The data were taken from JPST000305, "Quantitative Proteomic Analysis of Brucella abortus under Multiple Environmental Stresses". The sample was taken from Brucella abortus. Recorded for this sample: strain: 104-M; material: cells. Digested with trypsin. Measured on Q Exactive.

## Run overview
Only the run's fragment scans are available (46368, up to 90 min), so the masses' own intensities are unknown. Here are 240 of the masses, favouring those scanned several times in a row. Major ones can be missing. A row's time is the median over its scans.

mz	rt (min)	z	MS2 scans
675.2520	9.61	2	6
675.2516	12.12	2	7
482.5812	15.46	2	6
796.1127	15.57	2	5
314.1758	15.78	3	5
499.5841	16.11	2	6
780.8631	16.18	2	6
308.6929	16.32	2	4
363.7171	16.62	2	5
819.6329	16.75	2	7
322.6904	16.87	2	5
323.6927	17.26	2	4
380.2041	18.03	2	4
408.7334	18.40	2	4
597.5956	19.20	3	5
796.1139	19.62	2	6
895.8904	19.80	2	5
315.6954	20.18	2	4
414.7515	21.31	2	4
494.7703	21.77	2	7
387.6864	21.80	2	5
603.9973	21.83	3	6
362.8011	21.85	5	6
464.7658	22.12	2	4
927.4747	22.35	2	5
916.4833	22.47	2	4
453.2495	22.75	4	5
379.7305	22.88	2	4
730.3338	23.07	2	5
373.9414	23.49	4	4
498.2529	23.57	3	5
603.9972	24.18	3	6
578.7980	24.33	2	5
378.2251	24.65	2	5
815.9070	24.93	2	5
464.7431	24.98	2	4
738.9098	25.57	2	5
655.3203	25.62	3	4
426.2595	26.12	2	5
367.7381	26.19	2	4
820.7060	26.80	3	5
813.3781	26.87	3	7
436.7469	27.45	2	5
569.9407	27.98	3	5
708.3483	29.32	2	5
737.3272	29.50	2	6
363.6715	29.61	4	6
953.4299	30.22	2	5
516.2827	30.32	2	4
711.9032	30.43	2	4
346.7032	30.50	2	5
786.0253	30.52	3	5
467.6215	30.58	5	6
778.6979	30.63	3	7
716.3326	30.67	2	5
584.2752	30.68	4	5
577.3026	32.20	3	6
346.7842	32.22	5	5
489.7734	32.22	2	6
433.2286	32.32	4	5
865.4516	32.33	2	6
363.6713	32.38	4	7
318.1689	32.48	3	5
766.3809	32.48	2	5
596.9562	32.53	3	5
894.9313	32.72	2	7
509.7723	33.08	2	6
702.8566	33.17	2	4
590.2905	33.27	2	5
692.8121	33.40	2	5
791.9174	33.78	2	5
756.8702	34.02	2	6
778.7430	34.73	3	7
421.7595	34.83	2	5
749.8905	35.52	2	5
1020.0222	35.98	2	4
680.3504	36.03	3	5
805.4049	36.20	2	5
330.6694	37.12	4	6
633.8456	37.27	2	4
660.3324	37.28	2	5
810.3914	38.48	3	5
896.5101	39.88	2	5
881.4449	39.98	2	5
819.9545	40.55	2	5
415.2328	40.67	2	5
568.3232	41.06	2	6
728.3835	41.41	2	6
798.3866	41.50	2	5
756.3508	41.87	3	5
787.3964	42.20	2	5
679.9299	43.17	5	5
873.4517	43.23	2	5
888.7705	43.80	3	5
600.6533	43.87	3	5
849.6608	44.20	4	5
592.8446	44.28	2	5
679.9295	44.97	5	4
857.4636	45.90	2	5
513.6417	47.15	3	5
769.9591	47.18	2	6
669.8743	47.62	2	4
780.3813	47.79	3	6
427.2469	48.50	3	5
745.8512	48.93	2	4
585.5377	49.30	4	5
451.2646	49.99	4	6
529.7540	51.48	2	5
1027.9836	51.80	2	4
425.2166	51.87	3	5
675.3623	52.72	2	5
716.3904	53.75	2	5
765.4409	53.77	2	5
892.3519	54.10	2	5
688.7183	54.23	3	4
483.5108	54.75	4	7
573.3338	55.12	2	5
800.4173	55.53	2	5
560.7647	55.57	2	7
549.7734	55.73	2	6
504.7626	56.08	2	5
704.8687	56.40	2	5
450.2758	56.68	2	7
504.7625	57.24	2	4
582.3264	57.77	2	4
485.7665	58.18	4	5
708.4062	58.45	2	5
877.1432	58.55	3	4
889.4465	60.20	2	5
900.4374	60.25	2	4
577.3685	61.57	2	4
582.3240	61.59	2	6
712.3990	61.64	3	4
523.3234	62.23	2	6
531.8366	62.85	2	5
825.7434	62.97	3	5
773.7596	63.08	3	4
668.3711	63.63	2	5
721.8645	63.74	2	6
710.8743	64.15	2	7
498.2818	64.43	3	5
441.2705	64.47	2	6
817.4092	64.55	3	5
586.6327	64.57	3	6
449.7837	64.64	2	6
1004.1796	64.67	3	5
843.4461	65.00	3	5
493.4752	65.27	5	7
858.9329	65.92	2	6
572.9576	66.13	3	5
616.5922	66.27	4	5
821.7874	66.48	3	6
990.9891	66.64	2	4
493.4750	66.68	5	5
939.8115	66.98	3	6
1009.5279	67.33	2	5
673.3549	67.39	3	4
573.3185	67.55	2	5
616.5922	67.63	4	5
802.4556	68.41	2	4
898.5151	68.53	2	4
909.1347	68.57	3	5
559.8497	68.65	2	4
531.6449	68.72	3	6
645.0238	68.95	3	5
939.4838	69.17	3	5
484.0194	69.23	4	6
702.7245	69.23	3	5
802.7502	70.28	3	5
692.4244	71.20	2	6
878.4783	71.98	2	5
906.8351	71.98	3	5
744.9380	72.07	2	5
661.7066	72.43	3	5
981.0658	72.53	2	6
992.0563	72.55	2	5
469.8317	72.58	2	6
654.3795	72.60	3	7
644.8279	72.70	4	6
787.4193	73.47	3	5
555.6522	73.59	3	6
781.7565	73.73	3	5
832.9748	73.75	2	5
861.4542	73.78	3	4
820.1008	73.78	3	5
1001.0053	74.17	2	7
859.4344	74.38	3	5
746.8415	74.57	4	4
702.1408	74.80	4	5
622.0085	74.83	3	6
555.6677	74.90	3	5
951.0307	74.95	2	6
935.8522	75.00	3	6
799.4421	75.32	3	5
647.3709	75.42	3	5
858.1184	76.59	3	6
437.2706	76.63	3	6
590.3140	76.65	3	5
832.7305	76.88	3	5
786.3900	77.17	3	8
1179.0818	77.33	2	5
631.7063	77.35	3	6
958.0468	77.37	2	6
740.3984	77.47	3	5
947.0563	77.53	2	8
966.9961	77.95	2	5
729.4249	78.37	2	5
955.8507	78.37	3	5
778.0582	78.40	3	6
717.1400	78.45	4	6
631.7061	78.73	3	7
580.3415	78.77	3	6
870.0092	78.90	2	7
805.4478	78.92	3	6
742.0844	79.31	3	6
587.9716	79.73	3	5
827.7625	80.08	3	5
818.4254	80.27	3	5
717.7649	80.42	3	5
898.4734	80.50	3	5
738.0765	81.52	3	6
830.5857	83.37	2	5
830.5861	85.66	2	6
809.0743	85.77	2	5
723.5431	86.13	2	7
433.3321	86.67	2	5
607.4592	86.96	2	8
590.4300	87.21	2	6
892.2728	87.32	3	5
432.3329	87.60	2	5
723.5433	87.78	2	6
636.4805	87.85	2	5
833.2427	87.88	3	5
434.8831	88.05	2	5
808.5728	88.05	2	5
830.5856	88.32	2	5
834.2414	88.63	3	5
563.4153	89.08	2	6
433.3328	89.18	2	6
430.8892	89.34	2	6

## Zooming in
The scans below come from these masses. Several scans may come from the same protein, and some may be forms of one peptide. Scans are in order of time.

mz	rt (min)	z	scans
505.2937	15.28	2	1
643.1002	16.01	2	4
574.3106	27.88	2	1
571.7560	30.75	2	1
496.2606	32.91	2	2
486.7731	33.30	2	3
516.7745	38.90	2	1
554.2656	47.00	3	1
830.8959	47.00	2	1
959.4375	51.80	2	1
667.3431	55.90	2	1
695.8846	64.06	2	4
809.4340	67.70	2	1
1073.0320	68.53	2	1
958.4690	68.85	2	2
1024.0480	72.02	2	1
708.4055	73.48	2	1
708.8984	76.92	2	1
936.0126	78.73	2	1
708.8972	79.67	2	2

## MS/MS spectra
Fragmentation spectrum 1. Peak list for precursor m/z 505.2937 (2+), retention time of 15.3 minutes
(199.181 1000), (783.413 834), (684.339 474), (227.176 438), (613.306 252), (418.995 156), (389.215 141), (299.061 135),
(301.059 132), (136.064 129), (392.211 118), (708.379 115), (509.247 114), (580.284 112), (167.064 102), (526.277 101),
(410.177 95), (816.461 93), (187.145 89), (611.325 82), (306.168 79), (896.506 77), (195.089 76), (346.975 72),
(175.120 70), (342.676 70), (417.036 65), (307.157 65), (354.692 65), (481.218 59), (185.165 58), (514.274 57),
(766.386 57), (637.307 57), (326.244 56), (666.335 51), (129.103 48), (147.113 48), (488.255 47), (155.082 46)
Leading candidate: LIVASHNAGK (confidence 0.99)
Ions assigned:
(199.181 1000) <a2>, (783.413 834) <y8>, (684.339 474) <y7>, (227.176 438) <b2>, (613.306 252) <y6>, (418.995 156) <n/a>, (389.215 141) <y4>, (299.061 135) <n/a>,
(301.059 132) <n/a>, (136.064 129) <n/a>, (392.211 118) <y8^2>, (708.379 115) <n/a>, (509.247 114) <y5-NH3>, (580.284 112) <n/a>, (167.064 102) <n/a>, (526.277 101) <y5>,
(410.177 95) <int(ASHN)>, (816.461 93) <n/a>, (187.145 89) <n/a>, (611.325 82) <n/a>, (306.168 79) <n/a>, (896.506 77) <n/a>, (195.089 76) <n/a>, (346.975 72) <n/a>,
(175.120 70) <n/a>, (342.676 70) <y7^2>, (417.036 65) <n/a>, (307.157 65) <y6^2>, (354.692 65) <n/a>, (481.218 59) <n/a>, (185.165 58) <n/a>, (514.274 57) <n/a>,
(766.386 57) <y8-NH3>, (637.307 57) <n/a>, (326.244 56) <b3>, (666.335 51) <y7-H2O>, (129.103 48) <y1-H2O>, (147.113 48) <y1>, (488.255 47) <n/a>, (155.082 46) <n/a>

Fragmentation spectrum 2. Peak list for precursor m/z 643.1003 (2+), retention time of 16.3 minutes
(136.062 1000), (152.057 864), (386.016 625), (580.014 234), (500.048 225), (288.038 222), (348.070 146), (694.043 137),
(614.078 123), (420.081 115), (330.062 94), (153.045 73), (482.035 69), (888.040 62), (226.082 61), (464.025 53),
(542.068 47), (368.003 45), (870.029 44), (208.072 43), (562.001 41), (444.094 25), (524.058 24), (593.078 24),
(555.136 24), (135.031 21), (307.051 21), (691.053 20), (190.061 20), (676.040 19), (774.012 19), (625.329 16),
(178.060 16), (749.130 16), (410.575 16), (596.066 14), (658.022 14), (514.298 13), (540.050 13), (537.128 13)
Leading candidate: unidentified

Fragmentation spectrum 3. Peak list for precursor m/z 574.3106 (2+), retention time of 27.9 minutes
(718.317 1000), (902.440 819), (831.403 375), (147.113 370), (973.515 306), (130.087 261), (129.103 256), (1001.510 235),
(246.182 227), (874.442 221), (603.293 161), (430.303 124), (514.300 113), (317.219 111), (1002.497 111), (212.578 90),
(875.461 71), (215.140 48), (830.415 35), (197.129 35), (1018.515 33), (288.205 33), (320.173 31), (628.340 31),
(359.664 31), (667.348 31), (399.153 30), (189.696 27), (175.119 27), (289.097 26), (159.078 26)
Leading candidate: RYPADDIAVK (confidence 0.99)
Ions assigned:
(718.317 1000) <b6>, (902.440 819) <b8>, (831.403 375) <b7>, (147.113 370) <y1>, (973.515 306) <a9>, (130.087 261) <y1-NH3>, (129.103 256) <y1-H2O>, (1001.510 235) <b9>,
(246.182 227) <y2>, (874.442 221) <a8>, (603.293 161) <b5>, (430.303 124) <y4>, (514.300 113) <n/a>, (317.219 111) <y3>, (1002.497 111) <n/a>, (212.578 90) <n/a>,
(875.461 71) <n/a>, (215.140 48) <n/a>, (830.415 35) <n/a>, (197.129 35) <n/a>, (1018.515 33) <n/a>, (288.205 33) <n/a>, (320.173 31) <b2>, (628.340 31) <n/a>,
(359.664 31) <b6^2>, (667.348 31) <n/a>, (399.153 30) <int(PADD)>, (189.696 27) <n/a>, (175.119 27) <n/a>, (289.097 26) <n/a>, (159.078 26) <n/a>

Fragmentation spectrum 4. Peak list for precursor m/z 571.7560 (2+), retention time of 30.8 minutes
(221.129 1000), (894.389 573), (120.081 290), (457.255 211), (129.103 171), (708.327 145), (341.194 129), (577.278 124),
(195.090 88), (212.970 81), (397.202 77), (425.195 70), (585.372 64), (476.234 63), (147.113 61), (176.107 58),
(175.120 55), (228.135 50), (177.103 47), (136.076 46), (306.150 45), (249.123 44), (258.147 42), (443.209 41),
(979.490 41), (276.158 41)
Leading candidate: TFGEMTAEEK (confidence 0.99)
Ions assigned:
(221.129 1000) <a2>, (894.389 573) <y8>, (120.081 290) <imm F>, (457.255 211) <n/a>, (129.103 171) <y1-H2O>, (708.327 145) <y6>, (341.194 129) <n/a>, (577.278 124) <y5>,
(195.090 88) <n/a>, (212.970 81) <n/a>, (397.202 77) <n/a>, (425.195 70) <n/a>, (585.372 64) <n/a>, (476.234 63) <y4>, (147.113 61) <y1>, (176.107 58) <n/a>,
(175.120 55) <n/a>, (228.135 50) <n/a>, (177.103 47) <n/a>, (136.076 46) <n/a>, (306.150 45) <b3>, (249.123 44) <b2>, (258.147 42) <y2-H2O>, (443.209 41) <n/a>,
(979.490 41) <n/a>, (276.158 41) <y2>

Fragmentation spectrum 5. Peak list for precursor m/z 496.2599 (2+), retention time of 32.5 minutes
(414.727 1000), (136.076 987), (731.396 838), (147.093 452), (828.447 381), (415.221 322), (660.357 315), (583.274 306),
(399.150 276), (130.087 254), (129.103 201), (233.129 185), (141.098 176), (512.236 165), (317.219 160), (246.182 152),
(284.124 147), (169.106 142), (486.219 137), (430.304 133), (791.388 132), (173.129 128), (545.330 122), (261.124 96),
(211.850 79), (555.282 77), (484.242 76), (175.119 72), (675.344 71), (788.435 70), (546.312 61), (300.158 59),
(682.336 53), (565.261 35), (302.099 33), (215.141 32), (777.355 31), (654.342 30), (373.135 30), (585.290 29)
Compared with scan 3, this peptide measures about 156.10 Da lighter. The peaks in common include scan 3's y2, y3 and y4.
Leading candidate: YPADDIAVK (confidence 0.99)
Ions assigned:
(414.727 1000) <y8^2>, (136.076 987) <imm Y>, (731.396 838) <y7>, (147.093 452) <n/a>, (828.447 381) <y8>, (415.221 322) <n/a>, (660.357 315) <y6>, (583.274 306) <int(PADDIA)>,
(399.150 276) <int(PADD)>, (130.087 254) <y1-NH3>, (129.103 201) <y1-H2O>, (233.129 185) <a2>, (141.098 176) <n/a>, (512.236 165) <int(PADDI)>, (317.219 160) <y3>, (246.182 152) <y2>,
(284.124 147) <int(PAD)>, (169.106 142) <n/a>, (486.219 137) <n/a>, (430.304 133) <y4>, (791.388 132) <n/a>, (173.129 128) <n/a>, (545.330 122) <y5>, (261.124 96) <b2>,
(211.850 79) <n/a>, (555.282 77) <n/a>, (484.242 76) <n/a>, (175.119 72) <n/a>, (675.344 71) <n/a>, (788.435 70) <n/a>, (546.312 61) <n/a>, (300.158 59) <int(DIA)>,
(682.336 53) <n/a>, (565.261 35) <n/a>, (302.099 33) <int(ADD)>, (215.141 32) <n/a>, (777.355 31) <n/a>, (654.342 30) <n/a>, (373.135 30) <n/a>, (585.290 29) <n/a>

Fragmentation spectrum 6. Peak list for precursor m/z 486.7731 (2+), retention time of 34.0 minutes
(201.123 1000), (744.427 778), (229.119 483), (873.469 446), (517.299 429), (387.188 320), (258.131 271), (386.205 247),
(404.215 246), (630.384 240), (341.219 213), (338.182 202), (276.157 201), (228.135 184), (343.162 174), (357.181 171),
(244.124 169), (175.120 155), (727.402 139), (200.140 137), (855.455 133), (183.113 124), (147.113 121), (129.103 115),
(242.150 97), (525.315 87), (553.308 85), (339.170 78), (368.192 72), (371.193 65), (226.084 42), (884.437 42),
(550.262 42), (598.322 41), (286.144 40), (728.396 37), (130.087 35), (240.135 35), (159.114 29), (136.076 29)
Leading candidate: VENLLQEK (confidence 0.99)
Ions assigned:
(201.123 1000) <a2>, (744.427 778) <y6>, (229.119 483) <b2>, (873.469 446) <y7>, (517.299 429) <y4>, (387.188 320) <y3-NH3>, (258.131 271) <n/a>, (386.205 247) <y3-H2O>,
(404.215 246) <y3>, (630.384 240) <y5>, (341.219 213) <int(NLL)>, (338.182 202) <n/a>, (276.157 201) <y2>, (228.135 184) <int(NL)>, (343.162 174) <b3>, (357.181 171) <n/a>,
(244.124 169) <n/a>, (175.120 155) <n/a>, (727.402 139) <y6-NH3>, (200.140 137) <int(NL-CO)>, (855.455 133) <y7-H2O>, (183.113 124) <n/a>, (147.113 121) <y1>, (129.103 115) <y1-H2O>,
(242.150 97) <int(LQ)>, (525.315 87) <n/a>, (553.308 85) <n/a>, (339.170 78) <n/a>, (368.192 72) <n/a>, (371.193 65) <int(LQE)>, (226.084 42) <n/a>, (884.437 42) <n/a>,
(550.262 42) <n/a>, (598.322 41) <n/a>, (286.144 40) <n/a>, (728.396 37) <n/a>, (130.087 35) <y1-NH3>, (240.135 35) <n/a>, (159.114 29) <n/a>, (136.076 29) <n/a>

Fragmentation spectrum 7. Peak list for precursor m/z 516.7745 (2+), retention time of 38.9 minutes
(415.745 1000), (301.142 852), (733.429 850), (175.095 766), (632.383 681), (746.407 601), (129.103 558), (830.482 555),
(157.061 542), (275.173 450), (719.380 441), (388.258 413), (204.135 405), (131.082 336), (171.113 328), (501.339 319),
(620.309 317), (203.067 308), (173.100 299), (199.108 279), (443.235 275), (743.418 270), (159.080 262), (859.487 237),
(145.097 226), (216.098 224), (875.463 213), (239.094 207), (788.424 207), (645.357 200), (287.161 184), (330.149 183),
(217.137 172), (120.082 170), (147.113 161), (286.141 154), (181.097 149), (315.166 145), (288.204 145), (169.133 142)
Leading candidate: SDPTMIIAGK (confidence 0.99)
Ions assigned:
(415.745 1000) <y8^2>, (301.142 852) <n/a>, (733.429 850) <y7>, (175.095 766) <n/a>, (632.383 681) <y6>, (746.407 601) <n/a>, (129.103 558) <y1-H2O>, (830.482 555) <y8>,
(157.061 542) <n/a>, (275.173 450) <y3>, (719.380 441) <n/a>, (388.258 413) <y4>, (204.135 405) <y2>, (131.082 336) <n/a>, (171.113 328) <n/a>, (501.339 319) <y5>,
(620.309 317) <n/a>, (203.067 308) <b2>, (173.100 299) <n/a>, (199.108 279) <n/a>, (443.235 275) <int(PTMI)>, (743.418 270) <n/a>, (159.080 262) <n/a>, (859.487 237) <n/a>,
(145.097 226) <n/a>, (216.098 224) <n/a>, (875.463 213) <n/a>, (239.094 207) <n/a>, (788.424 207) <n/a>, (645.357 200) <n/a>, (287.161 184) <n/a>, (330.149 183) <int(PTM)>,
(217.137 172) <n/a>, (120.082 170) <n/a>, (147.113 161) <y1>, (286.141 154) <n/a>, (181.097 149) <n/a>, (315.166 145) <n/a>, (288.204 145) <n/a>, (169.133 142) <n/a>
Probable co-eluting peptide: SAGVVGEVMGK/2 at m/z 517.27, with b3 at 216.098; b4 at 315.166; y6 at 620.309; y7 at 719.380; y9 at 875.463

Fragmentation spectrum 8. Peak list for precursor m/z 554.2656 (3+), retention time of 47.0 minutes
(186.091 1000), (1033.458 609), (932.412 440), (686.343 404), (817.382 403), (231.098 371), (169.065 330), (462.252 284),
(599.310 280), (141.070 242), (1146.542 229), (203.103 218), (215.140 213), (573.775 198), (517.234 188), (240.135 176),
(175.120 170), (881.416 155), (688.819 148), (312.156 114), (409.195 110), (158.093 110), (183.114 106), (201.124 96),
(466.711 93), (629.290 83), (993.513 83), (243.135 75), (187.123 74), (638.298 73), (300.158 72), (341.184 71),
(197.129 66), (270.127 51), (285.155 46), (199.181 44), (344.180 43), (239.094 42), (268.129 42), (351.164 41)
Leading candidate: ANVTELTDMSHGMVR (confidence 0.99)
Ions assigned:
(186.091 1000) <b2>, (1033.458 609) <y9>, (932.412 440) <y8>, (686.343 404) <y6>, (817.382 403) <y7>, (231.098 371) <int(TE)>, (169.065 330) <n/a>, (462.252 284) <y4>,
(599.310 280) <y5>, (141.070 242) <n/a>, (1146.542 229) <y10>, (203.103 218) <int(TE-CO)>, (215.140 213) <int(LT)>, (573.775 198) <y10^2>, (517.234 188) <y9^2>, (240.135 176) <n/a>,
(175.120 170) <y1>, (881.416 155) <n/a>, (688.819 148) <y12^2>, (312.156 114) <n/a>, (409.195 110) <y7^2>, (158.093 110) <a2>, (183.114 106) <int(VT-H2O)>, (201.124 96) <int(VT)>,
(466.711 93) <y8^2>, (629.290 83) <y11-H2O^2>, (993.513 83) <n/a>, (243.135 75) <int(EL)>, (187.123 74) <n/a>, (638.298 73) <y11^2>, (300.158 72) <y5^2>, (341.184 71) <n/a>,
(197.129 66) <int(LT-H2O)>, (270.127 51) <n/a>, (285.155 46) <b3>, (199.181 44) <n/a>, (344.180 43) <n/a>, (239.094 42) <n/a>, (268.129 42) <b3-NH3>, (351.164 41) <n/a>

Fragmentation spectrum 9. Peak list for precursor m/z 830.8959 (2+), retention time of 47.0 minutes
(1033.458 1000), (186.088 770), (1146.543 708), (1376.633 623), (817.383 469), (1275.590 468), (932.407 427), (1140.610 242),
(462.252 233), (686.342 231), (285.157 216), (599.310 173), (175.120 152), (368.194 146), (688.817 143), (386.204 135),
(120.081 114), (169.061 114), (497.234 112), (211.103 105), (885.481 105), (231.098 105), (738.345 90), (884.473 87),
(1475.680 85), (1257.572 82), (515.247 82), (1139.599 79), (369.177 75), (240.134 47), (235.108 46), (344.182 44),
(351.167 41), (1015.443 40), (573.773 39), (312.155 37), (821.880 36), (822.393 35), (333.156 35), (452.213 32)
The same neutral mass as scan 8, in a different charge state and at about the same time. Recurring here: that scan's y5, y6, y7, y8, y9, y10, y10^2 and y12^2.
Leading candidate: ANVTELTDMSHGMVR (confidence 0.99)
Ions assigned:
(1033.458 1000) <y9>, (186.088 770) <b2>, (1146.543 708) <y10>, (1376.633 623) <y12>, (817.383 469) <y7>, (1275.590 468) <y11>, (932.407 427) <y8>, (1140.610 242) <n/a>,
(462.252 233) <y4>, (686.342 231) <y6>, (285.157 216) <b3>, (599.310 173) <y5>, (175.120 152) <y1>, (368.194 146) <b4-H2O>, (688.817 143) <y12^2>, (386.204 135) <b4>,
(120.081 114) <n/a>, (169.061 114) <b2-NH3>, (497.234 112) <b5-H2O>, (211.103 105) <n/a>, (885.481 105) <n/a>, (231.098 105) <int(TE)>, (738.345 90) <n/a>, (884.473 87) <n/a>,
(1475.680 85) <n/a>, (1257.572 82) <y11-H2O>, (515.247 82) <b5>, (1139.599 79) <n/a>, (369.177 75) <b4-NH3>, (240.134 47) <n/a>, (235.108 46) <n/a>, (344.182 44) <int(TEL)>,
(351.167 41) <n/a>, (1015.443 40) <y9-H2O>, (573.773 39) <y10^2>, (312.155 37) <n/a>, (821.880 36) <n/a>, (822.393 35) <n/a>, (333.156 35) <n/a>, (452.213 32) <n/a>

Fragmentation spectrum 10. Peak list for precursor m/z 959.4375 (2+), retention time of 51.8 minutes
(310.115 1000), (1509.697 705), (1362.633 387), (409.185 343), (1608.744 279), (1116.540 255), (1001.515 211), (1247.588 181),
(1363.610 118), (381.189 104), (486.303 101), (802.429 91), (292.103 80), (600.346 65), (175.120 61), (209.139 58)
Leading candidate: DGHVFDMDAQAMNPTIR (confidence 0.99)
Ions assigned:
(310.115 1000) <b3>, (1509.697 705) <y13>, (1362.633 387) <y12>, (409.185 343) <b4>, (1608.744 279) <y14>, (1116.540 255) <y10>, (1001.515 211) <y9>, (1247.588 181) <y11>,
(1363.610 118) <n/a>, (381.189 104) <a4>, (486.303 101) <y4>, (802.429 91) <y7>, (292.103 80) <b3-H2O>, (600.346 65) <y5>, (175.120 61) <y1>, (209.139 58) <n/a>

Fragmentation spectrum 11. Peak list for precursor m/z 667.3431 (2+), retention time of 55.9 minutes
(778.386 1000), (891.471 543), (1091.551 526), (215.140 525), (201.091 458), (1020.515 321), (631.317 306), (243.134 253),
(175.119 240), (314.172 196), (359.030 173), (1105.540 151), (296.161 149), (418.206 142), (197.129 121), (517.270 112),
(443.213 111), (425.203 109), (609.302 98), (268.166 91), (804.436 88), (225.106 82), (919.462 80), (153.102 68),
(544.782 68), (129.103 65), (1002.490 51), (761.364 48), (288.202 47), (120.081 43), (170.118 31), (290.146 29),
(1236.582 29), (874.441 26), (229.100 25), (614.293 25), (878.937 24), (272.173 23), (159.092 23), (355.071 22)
Leading candidate: ELAEIFNVQDR (confidence 0.99)
Ions assigned:
(778.386 1000) <y6>, (891.471 543) <y7>, (1091.551 526) <y9>, (215.140 525) <a2>, (201.091 458) <n/a>, (1020.515 321) <y8>, (631.317 306) <y5>, (243.134 253) <b2>,
(175.119 240) <y1>, (314.172 196) <b3>, (359.030 173) <n/a>, (1105.540 151) <n/a>, (296.161 149) <b3-H2O>, (418.206 142) <y3>, (197.129 121) <n/a>, (517.270 112) <y4>,
(443.213 111) <b4>, (425.203 109) <b4-H2O>, (609.302 98) <n/a>, (268.166 91) <n/a>, (804.436 88) <n/a>, (225.106 82) <n/a>, (919.462 80) <n/a>, (153.102 68) <n/a>,
(544.782 68) <n/a>, (129.103 65) <n/a>, (1002.490 51) <n/a>, (761.364 48) <y6-NH3>, (288.202 47) <n/a>, (120.081 43) <imm F>, (170.118 31) <n/a>, (290.146 29) <y2>,
(1236.582 29) <n/a>, (874.441 26) <y7-NH3>, (229.100 25) <n/a>, (614.293 25) <y5-NH3>, (878.937 24) <n/a>, (272.173 23) <n/a>, (159.092 23) <n/a>, (355.071 22) <n/a>

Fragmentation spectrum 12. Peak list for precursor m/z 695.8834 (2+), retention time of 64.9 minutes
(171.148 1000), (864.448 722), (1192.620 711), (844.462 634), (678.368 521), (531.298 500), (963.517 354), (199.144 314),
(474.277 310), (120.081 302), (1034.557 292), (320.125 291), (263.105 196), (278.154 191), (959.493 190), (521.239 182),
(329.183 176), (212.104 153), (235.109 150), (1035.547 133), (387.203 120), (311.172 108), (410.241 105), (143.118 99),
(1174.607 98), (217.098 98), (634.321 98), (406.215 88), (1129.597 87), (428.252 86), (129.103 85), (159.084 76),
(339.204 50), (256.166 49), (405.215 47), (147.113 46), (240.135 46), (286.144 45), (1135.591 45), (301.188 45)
Leading candidate: VVGTAVWFGPVMK (confidence 0.99)
Ions assigned:
(171.148 1000) <a2>, (864.448 722) <y7>, (1192.620 711) <y11>, (844.462 634) <n/a>, (678.368 521) <y6>, (531.298 500) <y5>, (963.517 354) <y8>, (199.144 314) <b2>,
(474.277 310) <y4>, (120.081 302) <imm F>, (1034.557 292) <y9>, (320.125 291) <n/a>, (263.105 196) <n/a>, (278.154 191) <y2>, (959.493 190) <n/a>, (521.239 182) <n/a>,
(329.183 176) <int(VGTA)>, (212.104 153) <n/a>, (235.109 150) <n/a>, (1035.547 133) <n/a>, (387.203 120) <n/a>, (311.172 108) <n/a>, (410.241 105) <b5-H2O>, (143.118 99) <n/a>,
(1174.607 98) <y11-H2O>, (217.098 98) <n/a>, (634.321 98) <n/a>, (406.215 88) <n/a>, (1129.597 87) <n/a>, (428.252 86) <b5>, (129.103 85) <y1-H2O>, (159.084 76) <n/a>,
(339.204 50) <b4-H2O>, (256.166 49) <b3>, (405.215 47) <n/a>, (147.113 46) <y1>, (240.135 46) <n/a>, (286.144 45) <n/a>, (1135.591 45) <y10>, (301.188 45) <n/a>
Probable co-eluting peptide: FDGLDPLIDQMK/2 at m/z 696.35, with b2 at 263.105; b3 at 320.125; y3 at 406.215; y4 at 521.239; y5 at 634.321; y7 at 844.462; y8 at 959.493; y10 at 1129.597

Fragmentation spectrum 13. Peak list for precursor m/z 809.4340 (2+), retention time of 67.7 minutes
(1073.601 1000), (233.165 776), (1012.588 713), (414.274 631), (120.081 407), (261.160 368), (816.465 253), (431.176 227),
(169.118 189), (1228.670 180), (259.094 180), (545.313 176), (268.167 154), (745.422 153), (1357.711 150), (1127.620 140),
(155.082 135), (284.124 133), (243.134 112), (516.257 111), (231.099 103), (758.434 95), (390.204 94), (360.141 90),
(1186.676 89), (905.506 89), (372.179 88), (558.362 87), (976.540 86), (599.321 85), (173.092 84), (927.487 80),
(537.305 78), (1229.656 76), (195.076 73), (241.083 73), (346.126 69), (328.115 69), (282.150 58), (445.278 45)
Leading candidate: FLETDPVASLMPAVK (confidence 0.99)
Ions assigned:
(1073.601 1000) <n/a>, (233.165 776) <a2>, (1012.588 713) <y10>, (414.274 631) <y4>, (120.081 407) <imm F>, (261.160 368) <b2>, (816.465 253) <y8>, (431.176 227) <n/a>,
(169.118 189) <n/a>, (1228.670 180) <y12>, (259.094 180) <n/a>, (545.313 176) <y5>, (268.167 154) <int(PVA)>, (745.422 153) <y7>, (1357.711 150) <y13>, (1127.620 140) <y11>,
(155.082 135) <n/a>, (284.124 133) <n/a>, (243.134 112) <int(LE)>, (516.257 111) <n/a>, (231.099 103) <int(ET)>, (758.434 95) <n/a>, (390.204 94) <b3>, (360.141 90) <n/a>,
(1186.676 89) <n/a>, (905.506 89) <n/a>, (372.179 88) <n/a>, (558.362 87) <n/a>, (976.540 86) <n/a>, (599.321 85) <int(PVASLM)>, (173.092 84) <n/a>, (927.487 80) <n/a>,
(537.305 78) <n/a>, (1229.656 76) <n/a>, (195.076 73) <n/a>, (241.083 73) <n/a>, (346.126 69) <int(ETD)>, (328.115 69) <int(ETD-H2O)>, (282.150 58) <n/a>, (445.278 45) <n/a>
Probable co-eluting peptide: ATEELPAFAELQGLK/2 at m/z 808.93, with b2 at 173.092; b4 at 431.176; y4 at 445.278; y5 at 558.362; y8 at 905.506; y10 at 1073.601

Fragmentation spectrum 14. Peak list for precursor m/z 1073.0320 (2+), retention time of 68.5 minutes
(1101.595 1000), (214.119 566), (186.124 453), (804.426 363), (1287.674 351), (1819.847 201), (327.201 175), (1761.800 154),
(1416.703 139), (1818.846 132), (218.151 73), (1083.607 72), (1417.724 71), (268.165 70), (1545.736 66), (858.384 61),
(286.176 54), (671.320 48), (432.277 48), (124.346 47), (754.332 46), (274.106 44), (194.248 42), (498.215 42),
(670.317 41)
Leading candidate: NVIGSEEEWPTVGWETIAK (confidence 0.99)
Ions assigned:
(1101.595 1000) <y10>, (214.119 566) <b2>, (186.124 453) <a2>, (804.426 363) <y7>, (1287.674 351) <y11>, (1819.847 201) <y16 isotope>, (327.201 175) <b3>, (1761.800 154) <y15>,
(1416.703 139) <y12>, (1818.846 132) <y16>, (218.151 73) <y2>, (1083.607 72) <n/a>, (1417.724 71) <n/a>, (268.165 70) <int(TIA-H2O)>, (1545.736 66) <y13>, (858.384 61) <b8>,
(286.176 54) <int(TIA)>, (671.320 48) <n/a>, (432.277 48) <y4>, (124.346 47) <n/a>, (754.332 46) <n/a>, (274.106 44) <n/a>, (194.248 42) <n/a>, (498.215 42) <n/a>,
(670.317 41) <int(PTVGWE)>

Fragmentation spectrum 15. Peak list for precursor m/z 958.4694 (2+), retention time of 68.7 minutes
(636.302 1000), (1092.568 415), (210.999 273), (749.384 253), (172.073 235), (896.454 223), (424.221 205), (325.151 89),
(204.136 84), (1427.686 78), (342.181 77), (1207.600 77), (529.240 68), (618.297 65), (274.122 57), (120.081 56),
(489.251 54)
Leading candidate: GNIGFGYDPVFLPDGYGK (confidence 0.99)
Ions assigned:
(636.302 1000) <y6>, (1092.568 415) <y10>, (210.999 273) <n/a>, (749.384 253) <y7>, (172.073 235) <b2>, (896.454 223) <y8>, (424.221 205) <y4>, (325.151 89) <b4-NH3>,
(204.136 84) <y2>, (1427.686 78) <y13>, (342.181 77) <b4>, (1207.600 77) <y11>, (529.240 68) <b6-NH3>, (618.297 65) <y6-H2O>, (274.122 57) <n/a>, (120.081 56) <imm F>,
(489.251 54) <b5>

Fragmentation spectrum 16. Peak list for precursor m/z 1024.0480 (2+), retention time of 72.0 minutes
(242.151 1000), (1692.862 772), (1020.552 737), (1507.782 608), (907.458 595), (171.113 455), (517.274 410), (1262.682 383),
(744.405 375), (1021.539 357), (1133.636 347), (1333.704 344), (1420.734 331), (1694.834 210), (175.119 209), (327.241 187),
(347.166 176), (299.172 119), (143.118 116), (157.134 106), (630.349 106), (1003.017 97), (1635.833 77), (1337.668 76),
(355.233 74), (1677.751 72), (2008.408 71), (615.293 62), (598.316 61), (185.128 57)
Leading candidate: AVAIGQSSAEILYNLGLGDR (confidence 0.99)
Ions assigned:
(242.151 1000) <b3>, (1692.862 772) <y16>, (1020.552 737) <y9>, (1507.782 608) <y14>, (907.458 595) <y8>, (171.113 455) <b2>, (517.274 410) <y5>, (1262.682 383) <y11>,
(744.405 375) <y7>, (1021.539 357) <n/a>, (1133.636 347) <y10>, (1333.704 344) <y12>, (1420.734 331) <y13>, (1694.834 210) <n/a>, (175.119 209) <y1>, (327.241 187) <a4>,
(347.166 176) <y3>, (299.172 119) <int(IGQ)>, (143.118 116) <a2>, (157.134 106) <int(AI-CO)>, (630.349 106) <y6>, (1003.017 97) <n/a>, (1635.833 77) <y15>, (1337.668 76) <n/a>,
(355.233 74) <b4>, (1677.751 72) <n/a>, (2008.408 71) <n/a>, (615.293 62) <n/a>, (598.316 61) <n/a>, (185.128 57) <int(AI)>

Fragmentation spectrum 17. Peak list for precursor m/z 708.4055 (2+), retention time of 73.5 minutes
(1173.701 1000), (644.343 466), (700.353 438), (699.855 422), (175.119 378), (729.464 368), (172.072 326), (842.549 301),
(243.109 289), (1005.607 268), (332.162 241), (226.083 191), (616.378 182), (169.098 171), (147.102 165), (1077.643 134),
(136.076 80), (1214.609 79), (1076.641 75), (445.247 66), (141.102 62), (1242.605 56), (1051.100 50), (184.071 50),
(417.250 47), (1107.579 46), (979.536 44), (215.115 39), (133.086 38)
Leading candidate: NGAPAYILSALGIR (confidence 0.99)
Ions assigned:
(1173.701 1000) <y11>, (644.343 466) <n/a>, (700.353 438) <n/a>, (699.855 422) <n/a>, (175.119 378) <y1>, (729.464 368) <y7>, (172.072 326) <b2>, (842.549 301) <y8>,
(243.109 289) <b3>, (1005.607 268) <y9>, (332.162 241) <int(PAY)>, (226.083 191) <b3-NH3>, (616.378 182) <y6>, (169.098 171) <int(AP)>, (147.102 165) <n/a>, (1077.643 134) <n/a>,
(136.076 80) <imm Y>, (1214.609 79) <n/a>, (1076.641 75) <y10>, (445.247 66) <int(PAYI)>, (141.102 62) <int(AP-CO)>, (1242.605 56) <n/a>, (1051.100 50) <n/a>, (184.071 50) <n/a>,
(417.250 47) <n/a>, (1107.579 46) <n/a>, (979.536 44) <n/a>, (215.115 39) <a3>, (133.086 38) <n/a>

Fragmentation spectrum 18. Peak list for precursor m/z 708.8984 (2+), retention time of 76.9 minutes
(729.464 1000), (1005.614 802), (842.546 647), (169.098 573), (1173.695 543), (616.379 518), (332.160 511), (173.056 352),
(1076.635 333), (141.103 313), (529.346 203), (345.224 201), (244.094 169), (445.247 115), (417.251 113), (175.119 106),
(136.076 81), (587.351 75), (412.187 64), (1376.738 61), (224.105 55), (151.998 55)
Relative to scan 17, the neutral mass is about 0.99 Da heavier. The peaks in common include scan 17's y1, y6, y7, y8, y9, y10 and y11. Moved by the same mass: scan 17's b2 to 173.056, b3 to 244.094.
Leading candidate: N[+0.9840]GAPAYILSALGIR (confidence 0.95)
Ions assigned:
(729.464 1000) <y7>, (1005.614 802) <y9>, (842.546 647) <y8>, (169.098 573) <int(AP)>, (1173.695 543) <y11>, (616.379 518) <y6>, (332.160 511) <int(PAY)>, (173.056 352) <b2>,
(1076.635 333) <y10>, (141.103 313) <int(AP-CO)>, (529.346 203) <y5>, (345.224 201) <y3>, (244.094 169) <b3>, (445.247 115) <int(PAYI)>, (417.251 113) <n/a>, (175.119 106) <y1>,
(136.076 81) <imm Y>, (587.351 75) <y11^2>, (412.187 64) <b5>, (1376.738 61) <n/a>, (224.105 55) <n/a>, (151.998 55) <n/a>

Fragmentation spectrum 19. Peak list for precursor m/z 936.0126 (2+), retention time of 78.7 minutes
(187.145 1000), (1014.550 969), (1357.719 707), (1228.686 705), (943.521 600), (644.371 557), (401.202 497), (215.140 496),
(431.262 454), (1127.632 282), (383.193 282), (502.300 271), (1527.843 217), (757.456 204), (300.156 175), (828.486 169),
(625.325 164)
Leading candidate: TIEGIETLADAIAAAGLNK (confidence 0.99)
Ions assigned:
(187.145 1000) <a2>, (1014.550 969) <y11>, (1357.719 707) <y14>, (1228.686 705) <y13>, (943.521 600) <y10>, (644.371 557) <y7>, (401.202 497) <b4>, (215.140 496) <b2>,
(431.262 454) <y4>, (1127.632 282) <y12>, (383.193 282) <b4-H2O>, (502.300 271) <y5>, (1527.843 217) <y16>, (757.456 204) <y8>, (300.156 175) <int(IEG)>, (828.486 169) <y9>,
(625.325 164) <b6-H2O>

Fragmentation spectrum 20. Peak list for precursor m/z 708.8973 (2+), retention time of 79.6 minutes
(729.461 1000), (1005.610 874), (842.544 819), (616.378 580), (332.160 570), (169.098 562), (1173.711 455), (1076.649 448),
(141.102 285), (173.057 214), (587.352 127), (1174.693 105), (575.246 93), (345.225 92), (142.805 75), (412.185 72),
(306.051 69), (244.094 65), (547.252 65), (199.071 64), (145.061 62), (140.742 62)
Same precursor as scan 18, but 3 min later. The peaks in common include scan 18's y3, y6, y7, y8, y9, y10, y11 and y11^2.
Leading candidate: N[+0.9840]GAPAYILSALGIR (confidence 0.95)
Ions assigned:
(729.461 1000) <y7>, (1005.610 874) <y9>, (842.544 819) <y8>, (616.378 580) <y6>, (332.160 570) <int(PAY)>, (169.098 562) <int(AP)>, (1173.711 455) <y11>, (1076.649 448) <y10>,
(141.102 285) <int(AP-CO)>, (173.057 214) <b2>, (587.352 127) <y11^2>, (1174.693 105) <n/a>, (575.246 93) <b6>, (345.225 92) <y3>, (142.805 75) <n/a>, (412.185 72) <b5>,
(306.051 69) <n/a>, (244.094 65) <b3>, (547.252 65) <a6>, (199.071 64) <n/a>, (145.061 62) <a2>, (140.742 62) <n/a>

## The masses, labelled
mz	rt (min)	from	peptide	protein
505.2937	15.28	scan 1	LIVASHNAGK	dITP/XTP pyrophosphatase (Q57FK2)
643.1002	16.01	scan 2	unknown	-
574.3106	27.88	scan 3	RYPADDIAVK	Iron compound ABC transporter, periplasmic iron compound-binding protein (Q578N6)
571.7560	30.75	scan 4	TFGEMTAEEK	dITP/XTP pyrophosphatase (Q57FK2)
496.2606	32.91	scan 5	YPADDIAVK	Iron compound ABC transporter, periplasmic iron compound-binding protein (Q578N6)
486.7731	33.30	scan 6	VENLLQEK	dITP/XTP pyrophosphatase (Q57FK2)
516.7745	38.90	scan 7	SDPTMIIAGK	Iron compound ABC transporter, periplasmic iron compound-binding protein (Q578N6)
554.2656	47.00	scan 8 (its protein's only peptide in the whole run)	ANVTELTDMSHGMVR	msrB (rests on one peptide)
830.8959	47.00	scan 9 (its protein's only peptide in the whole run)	ANVTELTDMSHGMVR	msrB (rests on one peptide)
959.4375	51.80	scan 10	DGHVFDMDAQAMNPTIR	Iron compound ABC transporter, periplasmic iron compound-binding protein (Q578N6)
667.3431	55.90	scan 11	ELAEIFNVQDR	Iron compound ABC transporter, periplasmic iron compound-binding protein (Q578N6)
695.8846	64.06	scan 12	VVGTAVWFGPVMK	Iron compound ABC transporter, periplasmic iron compound-binding protein (Q578N6)
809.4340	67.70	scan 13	FLETDPVASLMPAVK	Iron compound ABC transporter, periplasmic iron compound-binding protein (Q578N6)
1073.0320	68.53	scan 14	NVIGSEEEWPTVGWETIAK	Iron compound ABC transporter, periplasmic iron compound-binding protein (Q578N6)
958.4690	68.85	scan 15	GNIGFGYDPVFLPDGYGK	dITP/XTP pyrophosphatase (Q57FK2)
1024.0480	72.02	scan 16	AVAIGQSSAEILYNLGLGDR	Iron compound ABC transporter, periplasmic iron compound-binding protein (Q578N6)
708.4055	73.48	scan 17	NGAPAYILSALGIR	Iron compound ABC transporter, periplasmic iron compound-binding protein (Q578N6)
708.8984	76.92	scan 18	N[+0.9840]GAPAYILSALGIR	Iron compound ABC transporter, periplasmic iron compound-binding protein (Q578N6)
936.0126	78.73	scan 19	TIEGIETLADAIAAAGLNK	Iron compound ABC transporter, periplasmic iron compound-binding protein (Q578N6)
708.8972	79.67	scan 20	N[+0.9840]GAPAYILSALGIR	Iron compound ABC transporter, periplasmic iron compound-binding protein (Q578N6)

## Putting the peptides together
- Scans 1, 4, 6 and 15: 4 peptides of dITP/XTP pyrophosphatase (BruAb1_0171, Q57FK2). These scans cover residues 9-18, 110-117 and 159-186 of its 220 residues.
- Scans 3, 5, 7, 10, 11, 12, 13, 14, 16, 17, 18, 19 and 20: 11 peptides of Iron compound ABC transporter, periplasmic iron compound-binding protein (BruAb2_0476, Q578N6). These scans cover residues 54-86, 178-188, 235-277, 282-291 and 294-344 of its 344 residues.